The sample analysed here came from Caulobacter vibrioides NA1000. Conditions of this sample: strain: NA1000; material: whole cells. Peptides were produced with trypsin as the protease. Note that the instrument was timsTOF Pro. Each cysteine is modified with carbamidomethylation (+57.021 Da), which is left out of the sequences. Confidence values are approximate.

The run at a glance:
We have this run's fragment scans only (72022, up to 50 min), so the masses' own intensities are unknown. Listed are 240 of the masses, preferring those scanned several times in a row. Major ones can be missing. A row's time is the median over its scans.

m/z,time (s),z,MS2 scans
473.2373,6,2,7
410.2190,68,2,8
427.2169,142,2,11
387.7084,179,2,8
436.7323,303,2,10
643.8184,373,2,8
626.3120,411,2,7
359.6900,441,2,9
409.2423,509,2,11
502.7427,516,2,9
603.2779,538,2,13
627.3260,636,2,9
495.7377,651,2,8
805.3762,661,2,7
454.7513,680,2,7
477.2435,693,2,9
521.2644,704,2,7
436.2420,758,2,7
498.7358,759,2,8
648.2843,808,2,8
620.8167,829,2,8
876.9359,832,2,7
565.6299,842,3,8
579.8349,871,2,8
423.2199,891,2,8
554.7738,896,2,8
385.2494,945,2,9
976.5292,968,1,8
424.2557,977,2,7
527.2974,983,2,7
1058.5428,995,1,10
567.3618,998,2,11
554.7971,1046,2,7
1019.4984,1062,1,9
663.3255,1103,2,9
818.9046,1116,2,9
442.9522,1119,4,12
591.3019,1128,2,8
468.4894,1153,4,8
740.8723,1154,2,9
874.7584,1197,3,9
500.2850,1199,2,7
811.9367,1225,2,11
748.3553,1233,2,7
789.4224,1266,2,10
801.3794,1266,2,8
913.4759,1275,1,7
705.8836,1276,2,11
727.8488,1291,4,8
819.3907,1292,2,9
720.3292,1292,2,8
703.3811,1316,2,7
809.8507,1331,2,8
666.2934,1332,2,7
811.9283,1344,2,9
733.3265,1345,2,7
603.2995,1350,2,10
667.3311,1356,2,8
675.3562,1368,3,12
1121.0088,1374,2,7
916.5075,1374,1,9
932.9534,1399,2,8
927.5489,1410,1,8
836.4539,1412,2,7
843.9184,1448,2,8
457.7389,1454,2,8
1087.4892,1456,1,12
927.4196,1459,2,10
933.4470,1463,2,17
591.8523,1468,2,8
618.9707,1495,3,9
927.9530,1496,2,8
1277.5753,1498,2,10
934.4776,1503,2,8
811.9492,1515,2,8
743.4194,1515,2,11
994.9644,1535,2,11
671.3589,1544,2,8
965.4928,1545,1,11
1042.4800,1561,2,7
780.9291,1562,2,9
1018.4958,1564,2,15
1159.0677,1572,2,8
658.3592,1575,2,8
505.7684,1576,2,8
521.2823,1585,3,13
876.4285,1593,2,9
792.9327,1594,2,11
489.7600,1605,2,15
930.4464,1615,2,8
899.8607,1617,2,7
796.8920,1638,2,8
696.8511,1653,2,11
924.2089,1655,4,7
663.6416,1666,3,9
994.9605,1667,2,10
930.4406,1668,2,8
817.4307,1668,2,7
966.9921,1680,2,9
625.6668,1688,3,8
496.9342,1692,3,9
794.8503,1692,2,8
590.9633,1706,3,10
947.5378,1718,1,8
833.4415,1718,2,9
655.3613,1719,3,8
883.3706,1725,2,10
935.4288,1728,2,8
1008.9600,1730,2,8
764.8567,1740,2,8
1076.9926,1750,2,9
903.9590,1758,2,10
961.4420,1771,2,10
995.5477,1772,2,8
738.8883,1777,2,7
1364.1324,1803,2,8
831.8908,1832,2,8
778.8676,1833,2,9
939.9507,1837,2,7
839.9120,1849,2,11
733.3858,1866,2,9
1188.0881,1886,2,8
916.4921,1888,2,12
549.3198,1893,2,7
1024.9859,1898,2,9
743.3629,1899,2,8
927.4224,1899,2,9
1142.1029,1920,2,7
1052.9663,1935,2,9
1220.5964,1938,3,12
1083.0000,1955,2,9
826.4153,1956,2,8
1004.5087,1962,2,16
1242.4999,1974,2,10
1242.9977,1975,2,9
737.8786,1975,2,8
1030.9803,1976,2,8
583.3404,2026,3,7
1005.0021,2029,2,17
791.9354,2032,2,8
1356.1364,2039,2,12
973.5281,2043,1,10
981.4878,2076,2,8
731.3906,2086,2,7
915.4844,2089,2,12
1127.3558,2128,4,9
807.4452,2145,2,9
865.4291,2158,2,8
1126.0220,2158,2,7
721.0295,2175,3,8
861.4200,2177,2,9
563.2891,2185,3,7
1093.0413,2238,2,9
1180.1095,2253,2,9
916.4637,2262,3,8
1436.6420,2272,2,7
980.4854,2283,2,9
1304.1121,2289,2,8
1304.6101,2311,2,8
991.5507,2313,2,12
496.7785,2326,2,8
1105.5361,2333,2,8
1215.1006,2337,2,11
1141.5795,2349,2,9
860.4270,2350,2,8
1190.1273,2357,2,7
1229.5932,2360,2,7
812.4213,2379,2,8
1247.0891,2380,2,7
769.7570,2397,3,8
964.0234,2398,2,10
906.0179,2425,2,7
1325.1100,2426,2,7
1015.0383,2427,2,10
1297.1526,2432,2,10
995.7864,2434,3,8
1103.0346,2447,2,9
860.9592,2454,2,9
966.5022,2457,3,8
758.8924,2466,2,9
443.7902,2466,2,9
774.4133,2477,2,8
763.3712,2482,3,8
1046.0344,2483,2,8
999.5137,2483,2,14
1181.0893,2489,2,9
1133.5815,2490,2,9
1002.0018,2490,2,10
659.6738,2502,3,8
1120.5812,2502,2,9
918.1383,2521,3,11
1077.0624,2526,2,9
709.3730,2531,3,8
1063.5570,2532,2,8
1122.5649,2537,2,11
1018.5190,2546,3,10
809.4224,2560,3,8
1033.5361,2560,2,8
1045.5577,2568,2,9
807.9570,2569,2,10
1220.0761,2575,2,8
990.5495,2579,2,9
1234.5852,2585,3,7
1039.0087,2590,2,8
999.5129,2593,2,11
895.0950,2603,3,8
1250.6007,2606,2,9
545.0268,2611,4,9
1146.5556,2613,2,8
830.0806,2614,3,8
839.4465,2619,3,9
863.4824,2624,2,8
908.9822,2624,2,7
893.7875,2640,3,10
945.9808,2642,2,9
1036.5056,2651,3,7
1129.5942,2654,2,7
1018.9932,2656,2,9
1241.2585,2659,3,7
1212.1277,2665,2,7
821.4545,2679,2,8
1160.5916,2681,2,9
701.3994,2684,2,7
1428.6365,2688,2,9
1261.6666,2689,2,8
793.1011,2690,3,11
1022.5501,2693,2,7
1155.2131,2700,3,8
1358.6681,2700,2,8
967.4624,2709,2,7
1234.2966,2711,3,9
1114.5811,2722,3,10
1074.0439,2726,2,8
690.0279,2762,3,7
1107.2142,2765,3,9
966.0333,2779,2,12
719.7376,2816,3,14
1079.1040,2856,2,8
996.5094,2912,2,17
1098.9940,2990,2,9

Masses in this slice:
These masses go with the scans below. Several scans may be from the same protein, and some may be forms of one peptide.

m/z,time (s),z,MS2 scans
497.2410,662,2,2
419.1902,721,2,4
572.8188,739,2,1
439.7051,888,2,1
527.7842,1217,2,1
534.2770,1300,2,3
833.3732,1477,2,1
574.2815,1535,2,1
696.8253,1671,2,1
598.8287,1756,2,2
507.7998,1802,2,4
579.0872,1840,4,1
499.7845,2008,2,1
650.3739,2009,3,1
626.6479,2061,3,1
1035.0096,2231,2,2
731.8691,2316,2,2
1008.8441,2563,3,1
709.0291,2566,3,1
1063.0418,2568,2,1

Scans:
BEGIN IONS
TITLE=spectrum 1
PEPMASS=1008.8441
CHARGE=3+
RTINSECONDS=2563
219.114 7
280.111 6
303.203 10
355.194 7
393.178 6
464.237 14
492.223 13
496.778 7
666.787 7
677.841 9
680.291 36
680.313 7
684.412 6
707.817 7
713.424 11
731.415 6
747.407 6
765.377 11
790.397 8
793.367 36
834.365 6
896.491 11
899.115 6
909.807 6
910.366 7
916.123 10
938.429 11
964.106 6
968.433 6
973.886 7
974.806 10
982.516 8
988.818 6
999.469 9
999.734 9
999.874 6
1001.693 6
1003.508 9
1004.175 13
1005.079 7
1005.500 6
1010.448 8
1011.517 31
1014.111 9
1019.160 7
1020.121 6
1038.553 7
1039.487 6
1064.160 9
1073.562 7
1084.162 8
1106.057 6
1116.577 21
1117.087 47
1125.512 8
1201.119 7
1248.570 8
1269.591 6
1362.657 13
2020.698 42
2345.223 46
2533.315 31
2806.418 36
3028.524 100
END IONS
First choice: FALCGMISQYNETSKPEGPSNIILAVGK, low
From: NAD/NADH-dependent eicosanoid dehydrogenase (CCNA_02095, A0A0H3C864), if the peptide is right
Interpreted peaks: b2 219.114; y3 303.203; b4 492.223; b6 680.291; a7 765.377; b7 793.367; y21++ 1116.577; y21++ M+1 1117.087; b23++ 1269.591; y22 2345.223; y24 2533.315; y26 2806.418

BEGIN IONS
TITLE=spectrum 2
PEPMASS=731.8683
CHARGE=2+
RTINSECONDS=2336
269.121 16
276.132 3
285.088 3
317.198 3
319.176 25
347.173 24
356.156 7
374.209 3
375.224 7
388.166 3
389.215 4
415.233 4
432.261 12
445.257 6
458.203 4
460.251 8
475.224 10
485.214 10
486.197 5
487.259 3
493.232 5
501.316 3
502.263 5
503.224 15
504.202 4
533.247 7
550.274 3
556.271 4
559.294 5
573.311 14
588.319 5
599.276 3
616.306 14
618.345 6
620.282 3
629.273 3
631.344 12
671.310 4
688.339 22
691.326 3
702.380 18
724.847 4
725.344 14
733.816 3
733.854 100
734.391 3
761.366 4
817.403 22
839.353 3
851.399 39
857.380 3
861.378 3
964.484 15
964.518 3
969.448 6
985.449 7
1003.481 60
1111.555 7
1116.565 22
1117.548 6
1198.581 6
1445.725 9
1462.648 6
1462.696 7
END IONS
First choice: AAGFIWDAQQLDK, high
From: Cytochrome c (CCNA_01268, A0A0H3C7Q4)
Interpreted peaks: int(AGF) 276.132; a4 319.176; b4 347.173; y3 375.224; int(AGFI) 389.215; a5 432.261; b5 460.251; y8-H2O++ 493.232; y9-NH3++ 550.274; y5 631.344; y6 702.380; b7 761.366; y7 817.403; y8 1003.481; y9 1116.565

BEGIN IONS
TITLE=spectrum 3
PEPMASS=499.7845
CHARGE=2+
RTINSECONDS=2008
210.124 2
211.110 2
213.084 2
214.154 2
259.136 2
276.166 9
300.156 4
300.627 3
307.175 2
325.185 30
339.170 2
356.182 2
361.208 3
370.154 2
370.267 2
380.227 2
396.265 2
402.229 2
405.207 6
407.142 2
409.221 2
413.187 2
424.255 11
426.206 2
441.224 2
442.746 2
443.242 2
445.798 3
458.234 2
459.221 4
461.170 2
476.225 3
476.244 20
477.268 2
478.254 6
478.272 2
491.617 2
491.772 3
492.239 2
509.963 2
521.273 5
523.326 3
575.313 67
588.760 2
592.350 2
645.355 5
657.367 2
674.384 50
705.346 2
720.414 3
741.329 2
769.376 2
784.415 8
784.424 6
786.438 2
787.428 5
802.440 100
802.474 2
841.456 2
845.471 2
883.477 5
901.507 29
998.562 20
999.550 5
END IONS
First choice: PVQVVAETR, high
From: Cell division protein DipI (dipI, A0A0H3CDB6)
Interpreted peaks: y2-NH3 259.136; y2 276.166; int(VAE) 300.156; b3-H2O 307.175; b3 325.185; y3 405.207; b4 424.255; y8-NH3++ 442.746; y4-H2O 458.234; y4-NH3 459.221; y4 476.244; b5 523.326; y5 575.313; y6 674.384; y7-H2O 784.424; y7 802.440; y8 901.507; p 998.562

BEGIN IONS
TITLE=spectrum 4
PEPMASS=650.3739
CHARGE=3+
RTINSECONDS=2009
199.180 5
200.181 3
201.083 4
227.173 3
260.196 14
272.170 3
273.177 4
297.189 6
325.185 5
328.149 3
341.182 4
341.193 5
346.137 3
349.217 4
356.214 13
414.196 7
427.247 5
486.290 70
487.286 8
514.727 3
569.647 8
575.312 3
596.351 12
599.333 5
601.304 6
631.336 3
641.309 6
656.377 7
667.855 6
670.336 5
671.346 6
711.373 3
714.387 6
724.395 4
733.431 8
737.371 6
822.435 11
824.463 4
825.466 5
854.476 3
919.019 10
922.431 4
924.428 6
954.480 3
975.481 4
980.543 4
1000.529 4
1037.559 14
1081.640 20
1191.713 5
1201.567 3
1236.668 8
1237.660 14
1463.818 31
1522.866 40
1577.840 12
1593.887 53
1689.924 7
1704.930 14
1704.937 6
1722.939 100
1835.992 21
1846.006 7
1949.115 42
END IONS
First choice: LLEAGGVLDKRPVDPELK, fairly high
From: ATP-dependent DNA helicase (CCNA_00694, A0A0H3C6D8)
Interpreted peaks: a2 199.180; b2 227.173; y2 260.196; b3 356.214; b4 427.247; y4 486.290; y13++ 733.431; y9 1081.640; b14 1463.818; y14 1522.866; y15 1593.887; b16 1689.924; y16-H2O 1704.930; y16 1722.939; y17 1835.992

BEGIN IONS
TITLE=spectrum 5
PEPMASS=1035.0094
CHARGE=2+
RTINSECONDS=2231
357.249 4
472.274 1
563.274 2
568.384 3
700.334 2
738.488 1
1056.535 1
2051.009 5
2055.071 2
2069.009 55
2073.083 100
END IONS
First choice: NAQGEIDNAVMLLHGTGGSGK, low
From: Homoserine O-acetyltransferase (CCNA_03309, A0A0H3CCS8), if the peptide is right
Interpreted peaks: y7 563.274; y8 700.334; p 2069.009

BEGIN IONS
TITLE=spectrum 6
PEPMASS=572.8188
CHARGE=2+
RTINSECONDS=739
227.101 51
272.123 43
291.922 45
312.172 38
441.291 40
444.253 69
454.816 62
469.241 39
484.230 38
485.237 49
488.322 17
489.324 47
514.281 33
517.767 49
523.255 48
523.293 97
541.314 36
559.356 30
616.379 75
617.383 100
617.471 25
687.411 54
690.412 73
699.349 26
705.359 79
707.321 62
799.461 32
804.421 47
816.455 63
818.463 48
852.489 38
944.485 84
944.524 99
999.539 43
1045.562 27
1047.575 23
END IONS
First choice: unassigned

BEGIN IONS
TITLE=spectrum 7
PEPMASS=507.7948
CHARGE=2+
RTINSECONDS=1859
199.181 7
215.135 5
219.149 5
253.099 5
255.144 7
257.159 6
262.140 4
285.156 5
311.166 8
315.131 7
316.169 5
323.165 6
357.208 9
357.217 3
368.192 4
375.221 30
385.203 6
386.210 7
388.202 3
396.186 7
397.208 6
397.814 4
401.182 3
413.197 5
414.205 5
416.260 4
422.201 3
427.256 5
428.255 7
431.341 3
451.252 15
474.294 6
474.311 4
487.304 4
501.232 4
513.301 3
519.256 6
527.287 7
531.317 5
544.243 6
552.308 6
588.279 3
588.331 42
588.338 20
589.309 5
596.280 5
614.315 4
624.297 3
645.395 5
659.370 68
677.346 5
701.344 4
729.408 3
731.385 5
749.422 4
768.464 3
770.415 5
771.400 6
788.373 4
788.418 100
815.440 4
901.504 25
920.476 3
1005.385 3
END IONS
Compared with scan 4, this peptide measures about 934.52 Da lighter. Shared peaks include scan 4's b4. Moved by the same mass: scan 4's y14 to 588.338 (y6 here), y15 to 659.370 (y7 here), y16 to 788.418 (y8 here).
First choice: LLEAGGVLDK, high
From: ATP-dependent DNA helicase (CCNA_00694, A0A0H3C6D8)
Interpreted peaks: a2 199.181; y5-H2O++ 257.159; y2 262.140; int(AGGV) 285.156; int(EAGG) 315.131; y3-H2O 357.217; y3 375.221; b4 427.256; y9++ 451.252; y4 474.294; y5-H2O 513.301; y5 531.317; y6 588.338; y7 659.370; y8-H2O 770.415; y8-NH3 771.400; y8 788.418; y9 901.504

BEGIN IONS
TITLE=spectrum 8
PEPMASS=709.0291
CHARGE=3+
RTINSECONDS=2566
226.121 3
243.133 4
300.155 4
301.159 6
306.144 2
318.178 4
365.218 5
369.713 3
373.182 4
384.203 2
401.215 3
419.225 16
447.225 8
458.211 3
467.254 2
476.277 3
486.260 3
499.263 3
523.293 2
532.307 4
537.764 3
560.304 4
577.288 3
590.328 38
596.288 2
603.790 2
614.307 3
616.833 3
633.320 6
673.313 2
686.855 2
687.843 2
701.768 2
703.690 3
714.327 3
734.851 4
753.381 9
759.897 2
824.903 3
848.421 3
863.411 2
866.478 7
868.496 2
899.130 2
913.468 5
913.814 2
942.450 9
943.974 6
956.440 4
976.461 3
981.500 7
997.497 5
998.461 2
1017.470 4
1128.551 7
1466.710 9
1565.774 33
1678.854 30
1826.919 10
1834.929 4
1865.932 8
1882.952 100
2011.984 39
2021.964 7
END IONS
First choice: LEGFIVSNHFDLYPQFAK, high
From: NAD/NADH-dependent eicosanoid dehydrogenase (CCNA_02095, A0A0H3C864)
Interpreted peaks: b2 243.133; b3 300.155; y3 365.218; a4 419.225; b4 447.225; b9++ 499.263; b5 560.304; y5 590.328; y10++ 633.320; b12++ 686.855; y6 753.381; y7 866.478; y15++ 913.468; y8 981.500; b9 997.497; y9 1128.551; y12 1466.710; y13 1565.774; y14 1678.854; y16-NH3 1865.932; y16 1882.952; y17 2011.984

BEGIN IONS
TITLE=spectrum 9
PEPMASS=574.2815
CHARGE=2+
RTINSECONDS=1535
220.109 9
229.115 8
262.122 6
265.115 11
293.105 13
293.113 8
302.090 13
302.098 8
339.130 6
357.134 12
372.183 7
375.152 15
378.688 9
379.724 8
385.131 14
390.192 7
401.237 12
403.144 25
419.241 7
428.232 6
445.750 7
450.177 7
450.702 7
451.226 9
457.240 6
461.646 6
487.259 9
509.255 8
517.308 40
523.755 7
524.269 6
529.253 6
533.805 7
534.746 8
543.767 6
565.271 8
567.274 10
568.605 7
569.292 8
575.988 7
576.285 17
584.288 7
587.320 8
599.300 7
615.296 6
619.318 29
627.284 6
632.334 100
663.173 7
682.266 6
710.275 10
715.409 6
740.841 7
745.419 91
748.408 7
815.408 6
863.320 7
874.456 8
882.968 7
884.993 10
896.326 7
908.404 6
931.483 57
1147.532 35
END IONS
First choice: TDGEIDSLAAR, high
From: ATP-dependent DNA helicase (CCNA_00694, A0A0H3C6D8)
Interpreted peaks: int(DGE) 302.098; a4 375.152; b4-H2O 385.131; b4 403.144; y9-H2O++ 457.240; y5 517.308; y10++ 523.755; p-H2O++ 565.271; y6 632.334; y7 745.419; y8 874.456; y9 931.483

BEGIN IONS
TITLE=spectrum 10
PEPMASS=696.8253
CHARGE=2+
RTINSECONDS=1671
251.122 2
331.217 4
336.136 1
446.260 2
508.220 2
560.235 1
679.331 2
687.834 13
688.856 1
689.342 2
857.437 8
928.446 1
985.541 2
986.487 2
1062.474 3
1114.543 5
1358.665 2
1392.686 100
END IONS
First choice: FMGAEPDQAAIDK, fairly high
From: Glutathione S-transferase (CCNA_02167, A0A0H3C9Q2)
Interpreted peaks: a2 251.122; b3 336.136; y4 446.260; p-H2O++ 687.834; y8 857.437; y9 986.487; y11 1114.543

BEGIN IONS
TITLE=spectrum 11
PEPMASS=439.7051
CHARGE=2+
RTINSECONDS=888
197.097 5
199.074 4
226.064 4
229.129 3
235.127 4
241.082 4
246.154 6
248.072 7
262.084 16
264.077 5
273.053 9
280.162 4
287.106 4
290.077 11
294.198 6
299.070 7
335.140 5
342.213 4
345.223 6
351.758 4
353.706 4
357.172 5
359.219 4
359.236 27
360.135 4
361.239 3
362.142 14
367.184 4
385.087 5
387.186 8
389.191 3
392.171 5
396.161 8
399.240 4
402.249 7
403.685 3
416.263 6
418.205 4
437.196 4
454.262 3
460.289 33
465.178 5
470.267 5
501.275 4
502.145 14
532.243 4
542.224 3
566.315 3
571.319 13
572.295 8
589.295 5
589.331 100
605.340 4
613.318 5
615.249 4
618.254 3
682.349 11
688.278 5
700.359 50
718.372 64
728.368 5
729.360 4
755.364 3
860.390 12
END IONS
First choice: CEETLAR, high
From: Uncharacterized protein (CCNA_02764, A0A0H3C9X9)
Interpreted peaks: y2-NH3 229.129; y2 246.154; a2 262.084; b2 290.077; y3-NH3 342.213; y3 359.236; y4 460.289; y5-H2O 571.319; y5-NH3 572.295; y5 589.331; b5-H2O 615.249; y6-H2O 700.359; y6 718.372

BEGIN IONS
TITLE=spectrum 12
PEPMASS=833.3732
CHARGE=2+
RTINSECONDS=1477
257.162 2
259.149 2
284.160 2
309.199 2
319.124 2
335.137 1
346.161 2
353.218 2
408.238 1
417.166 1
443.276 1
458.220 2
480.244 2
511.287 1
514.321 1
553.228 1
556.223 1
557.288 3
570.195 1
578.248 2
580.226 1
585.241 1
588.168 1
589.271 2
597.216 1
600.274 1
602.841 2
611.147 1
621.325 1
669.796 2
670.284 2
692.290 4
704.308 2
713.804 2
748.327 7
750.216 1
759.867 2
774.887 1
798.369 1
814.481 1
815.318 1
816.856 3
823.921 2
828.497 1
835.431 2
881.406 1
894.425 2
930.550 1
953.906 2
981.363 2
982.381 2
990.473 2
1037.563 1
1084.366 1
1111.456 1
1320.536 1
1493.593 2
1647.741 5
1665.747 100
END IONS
First choice: AVASLDKCENGWCR, fairly high
From: Cell division protein DipI (dipI, A0A0H3CDB6)
Interpreted peaks: b6 557.288; y4 578.248; y5 692.290; y12++ 748.327; y7 981.363; y10-NH3 1320.536; p 1665.747

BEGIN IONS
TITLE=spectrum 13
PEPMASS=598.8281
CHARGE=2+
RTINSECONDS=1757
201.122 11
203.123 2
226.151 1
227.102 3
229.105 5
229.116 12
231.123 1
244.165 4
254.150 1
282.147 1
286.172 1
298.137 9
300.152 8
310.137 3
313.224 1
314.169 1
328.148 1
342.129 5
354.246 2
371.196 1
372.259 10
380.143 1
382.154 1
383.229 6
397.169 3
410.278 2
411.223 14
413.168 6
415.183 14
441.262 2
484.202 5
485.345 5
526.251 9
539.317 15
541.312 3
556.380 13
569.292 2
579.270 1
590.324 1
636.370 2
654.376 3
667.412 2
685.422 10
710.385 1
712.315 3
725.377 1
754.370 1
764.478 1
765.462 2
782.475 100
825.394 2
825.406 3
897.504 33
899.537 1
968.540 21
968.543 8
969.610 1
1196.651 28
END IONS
First choice: unknown

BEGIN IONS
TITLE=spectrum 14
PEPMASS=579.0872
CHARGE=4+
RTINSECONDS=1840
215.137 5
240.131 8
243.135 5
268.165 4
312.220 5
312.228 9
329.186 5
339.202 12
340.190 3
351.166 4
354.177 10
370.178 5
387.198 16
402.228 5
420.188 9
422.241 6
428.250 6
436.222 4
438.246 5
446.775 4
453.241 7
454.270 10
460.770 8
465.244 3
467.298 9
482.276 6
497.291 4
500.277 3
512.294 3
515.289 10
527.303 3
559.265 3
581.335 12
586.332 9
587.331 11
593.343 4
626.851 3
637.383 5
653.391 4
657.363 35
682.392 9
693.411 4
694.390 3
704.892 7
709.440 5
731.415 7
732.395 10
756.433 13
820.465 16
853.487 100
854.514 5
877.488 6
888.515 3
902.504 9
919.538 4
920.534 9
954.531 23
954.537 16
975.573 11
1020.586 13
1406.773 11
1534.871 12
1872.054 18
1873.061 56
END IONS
First choice: VVLEPAAVKPGAQVTPVAAKPDR, high
From: RND family efflux transporter, MFP subunit (CCNA_00979, A0A0H3C6V7)
Interpreted peaks: int(LE-CO) 215.137; int(LE) 243.135; int(PVA) 268.165; b3 312.228; y6++ 329.186; int(PAAV) 339.202; int(PGAQ) 354.177; y3 387.198; int(PAAVK) 467.298; y15+++ 512.294; y4 515.289; y10++ 527.303; y5 586.332; y12++ 626.851; y6 657.363; y7 756.433; b17-NH3++ 820.465; y8 853.487; y18++ 888.515; y9 954.537; y14 1406.773; y15 1534.871; y19 1873.061

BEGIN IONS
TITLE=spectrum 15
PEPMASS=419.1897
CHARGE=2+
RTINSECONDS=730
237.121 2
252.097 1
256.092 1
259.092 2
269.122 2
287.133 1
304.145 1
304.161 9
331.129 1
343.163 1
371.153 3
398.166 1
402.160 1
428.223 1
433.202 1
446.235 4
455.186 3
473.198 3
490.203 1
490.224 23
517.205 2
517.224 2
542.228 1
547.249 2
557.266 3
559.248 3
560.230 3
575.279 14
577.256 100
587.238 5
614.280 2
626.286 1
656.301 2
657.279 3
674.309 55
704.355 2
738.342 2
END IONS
First choice: YPSGEER, high
From: NADH-quinone oxidoreductase subunit I (nuoI, Q9A6Y4)
Interpreted peaks: int(EE) 259.092; y2-NH3 287.133; y2 304.161; int(PSGE) 371.153; y3 433.202; y4-NH3 473.198; y4 490.224; y5-H2O 559.248; y5-NH3 560.230; y5 577.256; y6-H2O 656.301; y6-NH3 657.279; y6 674.309

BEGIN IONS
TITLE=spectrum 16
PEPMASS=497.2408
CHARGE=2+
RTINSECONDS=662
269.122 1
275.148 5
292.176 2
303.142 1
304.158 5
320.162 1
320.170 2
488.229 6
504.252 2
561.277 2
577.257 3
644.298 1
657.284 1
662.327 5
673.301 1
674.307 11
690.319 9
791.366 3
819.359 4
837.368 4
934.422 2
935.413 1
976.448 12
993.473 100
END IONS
Against scan 15, this peptide measures about 156.10 Da heavier. Recurring here: scan 15's y2, y5 and y6.
First choice: RYPSGEER, high
From: NADH-quinone oxidoreductase subunit I (nuoI, Q9A6Y4)
Interpreted peaks: a2 292.176; b2-NH3 303.142; y2 304.158; b2 320.170; p-H2O++ 488.229; b4 504.252; b5 561.277; y5 577.257; y6-NH3 657.284; a6 662.327; b6-NH3 673.301; y6 674.307; b6 690.319; a7 791.366; b7 819.359; y7 837.368; p 993.473

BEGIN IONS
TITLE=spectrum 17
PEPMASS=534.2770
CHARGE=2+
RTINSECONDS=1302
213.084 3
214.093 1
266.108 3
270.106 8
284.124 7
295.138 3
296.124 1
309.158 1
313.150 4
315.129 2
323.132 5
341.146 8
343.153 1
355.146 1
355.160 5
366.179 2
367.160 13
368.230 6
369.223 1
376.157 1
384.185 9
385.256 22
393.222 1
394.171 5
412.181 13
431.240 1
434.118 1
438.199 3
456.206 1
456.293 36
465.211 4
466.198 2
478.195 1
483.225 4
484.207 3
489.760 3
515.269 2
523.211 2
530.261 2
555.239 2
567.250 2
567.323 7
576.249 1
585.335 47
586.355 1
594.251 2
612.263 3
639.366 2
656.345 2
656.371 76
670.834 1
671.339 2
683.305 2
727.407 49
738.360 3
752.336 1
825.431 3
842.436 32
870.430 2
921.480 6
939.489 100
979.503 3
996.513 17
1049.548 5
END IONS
First choice: AGPDAAEAPIR, high
From: 3'(2'),5'-bisphosphate nucleotidase CysQ (cysQ, A0A0H3CCK9)
Interpreted peaks: int(PDA) 284.124; a4 313.150; b4-H2O 323.132; b4 341.146; int(PDAA) 355.160; y3-NH3 368.230; a5 384.185; y3 385.256; b5-H2O 394.171; b5 412.181; y4 456.293; b6-H2O 465.211; b6 483.225; int(PDAAE) 484.207; int(PDAAEA) 555.239; y5-H2O 567.323; y5 585.335; b7-H2O 594.251; b7 612.263; y6 656.371; b8 683.305; y7 727.407; y8 842.436; y9-H2O 921.480; y9 939.489; y10 996.513

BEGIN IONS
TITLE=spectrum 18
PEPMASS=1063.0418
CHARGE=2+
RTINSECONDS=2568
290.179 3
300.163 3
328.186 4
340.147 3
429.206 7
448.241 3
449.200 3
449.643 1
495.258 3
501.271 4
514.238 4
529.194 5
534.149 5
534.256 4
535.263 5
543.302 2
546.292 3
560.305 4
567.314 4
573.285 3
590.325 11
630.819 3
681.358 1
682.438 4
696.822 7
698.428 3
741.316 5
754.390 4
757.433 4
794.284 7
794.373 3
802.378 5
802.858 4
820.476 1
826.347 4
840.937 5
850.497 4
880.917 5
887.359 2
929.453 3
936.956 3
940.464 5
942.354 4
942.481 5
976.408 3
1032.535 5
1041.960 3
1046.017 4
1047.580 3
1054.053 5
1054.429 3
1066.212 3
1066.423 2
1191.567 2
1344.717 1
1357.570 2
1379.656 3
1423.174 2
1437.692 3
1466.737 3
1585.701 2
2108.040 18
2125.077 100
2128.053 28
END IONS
First choice: LEGFIVSNHFDLYPQFAK, low
From: NAD/NADH-dependent eicosanoid dehydrogenase (CCNA_02095, A0A0H3C864), if the peptide is right
Interpreted peaks: b4-H2O 429.206; b5 560.305; y5 590.325; p-H2O++ 1054.053; y11 1379.656; p 2125.077

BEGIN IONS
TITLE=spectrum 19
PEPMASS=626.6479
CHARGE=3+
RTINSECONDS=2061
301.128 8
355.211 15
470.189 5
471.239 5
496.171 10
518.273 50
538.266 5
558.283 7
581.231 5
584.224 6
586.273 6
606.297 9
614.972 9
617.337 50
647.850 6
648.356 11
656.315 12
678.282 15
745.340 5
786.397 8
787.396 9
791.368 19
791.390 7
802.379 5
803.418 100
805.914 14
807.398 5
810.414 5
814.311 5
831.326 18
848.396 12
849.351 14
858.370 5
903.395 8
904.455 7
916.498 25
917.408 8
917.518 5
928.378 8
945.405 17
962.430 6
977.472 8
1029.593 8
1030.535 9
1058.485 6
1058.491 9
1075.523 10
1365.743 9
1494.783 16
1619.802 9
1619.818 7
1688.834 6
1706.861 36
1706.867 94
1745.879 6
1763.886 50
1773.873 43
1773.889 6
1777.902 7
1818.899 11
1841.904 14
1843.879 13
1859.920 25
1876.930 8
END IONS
First choice: NGPDEAHQLLWVYHAK, high
From: Cell division protein DipI (dipI, A0A0H3CDB6)
Interpreted peaks: int(YH) 301.128; y3 355.211; int(VYHA) 471.239; b5-NH3 496.171; y4 518.273; b10++ 538.266; b6 584.224; int(WVYH) 586.273; y5 617.337; y10++ 647.850; int(PDEAHQ) 678.282; y6-NH3 786.397; y6-NH3 M+1 787.396; y6 803.418; b8-H2O 831.326; b8 849.351; y7 916.498; b9-NH3 945.405; b9 962.430; y8 1029.593; b10-NH3 1058.491; b10 1075.523; y11 1365.743; y12 1494.783; y14-H2O 1688.834; y14 1706.867; y15-H2O 1745.879; y15 1763.886

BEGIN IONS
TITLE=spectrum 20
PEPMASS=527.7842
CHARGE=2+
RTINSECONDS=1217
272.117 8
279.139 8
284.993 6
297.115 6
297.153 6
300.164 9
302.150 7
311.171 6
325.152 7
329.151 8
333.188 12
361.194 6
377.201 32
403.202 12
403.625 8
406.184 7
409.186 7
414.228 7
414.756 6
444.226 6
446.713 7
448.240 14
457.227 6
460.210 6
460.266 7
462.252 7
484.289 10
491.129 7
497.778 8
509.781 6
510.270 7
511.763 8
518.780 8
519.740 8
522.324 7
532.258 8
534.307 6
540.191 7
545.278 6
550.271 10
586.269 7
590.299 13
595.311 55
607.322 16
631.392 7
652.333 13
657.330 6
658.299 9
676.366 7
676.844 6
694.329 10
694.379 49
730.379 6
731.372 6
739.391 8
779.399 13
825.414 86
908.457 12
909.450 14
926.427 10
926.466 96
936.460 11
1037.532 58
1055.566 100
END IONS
First choice: KTMVFATEK, high
From: Glutathione S-transferase (CCNA_02167, A0A0H3C9Q2)
Interpreted peaks: b3 361.194; y3 377.201; y4 448.240; b4 460.266; p-H2O++ 518.780; b5-NH3 590.299; y5 595.311; b5 607.322; y6-H2O 676.366; y6 694.379; b7 779.399; y7 825.414; b8 908.457; y8-NH3 909.450; y8 926.466

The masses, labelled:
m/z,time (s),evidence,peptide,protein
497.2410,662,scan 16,RYPSGEER,nuoI
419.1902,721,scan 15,YPSGEER,nuoI
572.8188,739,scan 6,not assigned,-
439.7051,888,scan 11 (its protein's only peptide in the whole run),CEETLAR,Uncharacterized protein (A0A0H3C9X9) (rests on one peptide)
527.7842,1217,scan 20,KTMVFATEK,Glutathione S-transferase (A0A0H3C9Q2)
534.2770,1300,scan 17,AGPDAAEAPIR,cysQ
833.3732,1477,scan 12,AVASLDKCENGWCR,dipI
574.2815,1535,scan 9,TDGEIDSLAAR,ATP-dependent DNA helicase (A0A0H3C6D8)
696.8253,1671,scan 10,FMGAEPDQAAIDK,Glutathione S-transferase (A0A0H3C9Q2)
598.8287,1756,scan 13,not assigned,-
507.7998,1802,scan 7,LLEAGGVLDK,ATP-dependent DNA helicase (A0A0H3C6D8)
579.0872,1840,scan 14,VVLEPAAVKPGAQVTPVAAKPDR,"RND family efflux transporter, MFP subunit (A0A0H3C6V7)"
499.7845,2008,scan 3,PVQVVAETR,dipI
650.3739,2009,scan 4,LLEAGGVLDKRPVDPELK,ATP-dependent DNA helicase (A0A0H3C6D8)
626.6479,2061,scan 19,NGPDEAHQLLWVYHAK,dipI
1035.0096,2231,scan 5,NAQGEIDNAVMLLHGTGGSGK (uncertain),"Homoserine O-acetyltransferase (A0A0H3CCS8), if the peptide is right"
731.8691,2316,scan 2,AAGFIWDAQQLDK,Cytochrome c (A0A0H3C7Q4)
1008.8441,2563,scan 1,FALCGMISQYNETSKPEGPSNIILAVGK (uncertain),"NAD/NADH-dependent eicosanoid dehydrogenase (A0A0H3C864), if the peptide is right"
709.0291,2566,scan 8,LEGFIVSNHFDLYPQFAK,NAD/NADH-dependent eicosanoid dehydrogenase (A0A0H3C864)
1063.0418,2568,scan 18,LEGFIVSNHFDLYPQFAK (uncertain),"NAD/NADH-dependent eicosanoid dehydrogenase (A0A0H3C864), if the peptide is right"

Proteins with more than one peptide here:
- Scans 3, 12 and 19: 3 peptides of Cell division protein DipI (dipI, A0A0H3CDB6). These scans cover residues 61-76, 79-87 and 141-154 of its 181 residues.
- Scans 4, 7 and 9: 3 peptides of ATP-dependent DNA helicase (CCNA_00694, A0A0H3C6D8). These scans cover residues 418-428 and 644-661 of its 855 residues.
- Scans 10 and 20: 2 peptides of Glutathione S-transferase (CCNA_02167, A0A0H3C9Q2). These scans cover residues 14-22 and 117-129 of its 210 residues.
- Scans 15 and 16: 2 peptides of NADH-quinone oxidoreductase subunit I (nuoI, Q9A6Y4). These scans cover residues 56-63 of its 163 residues.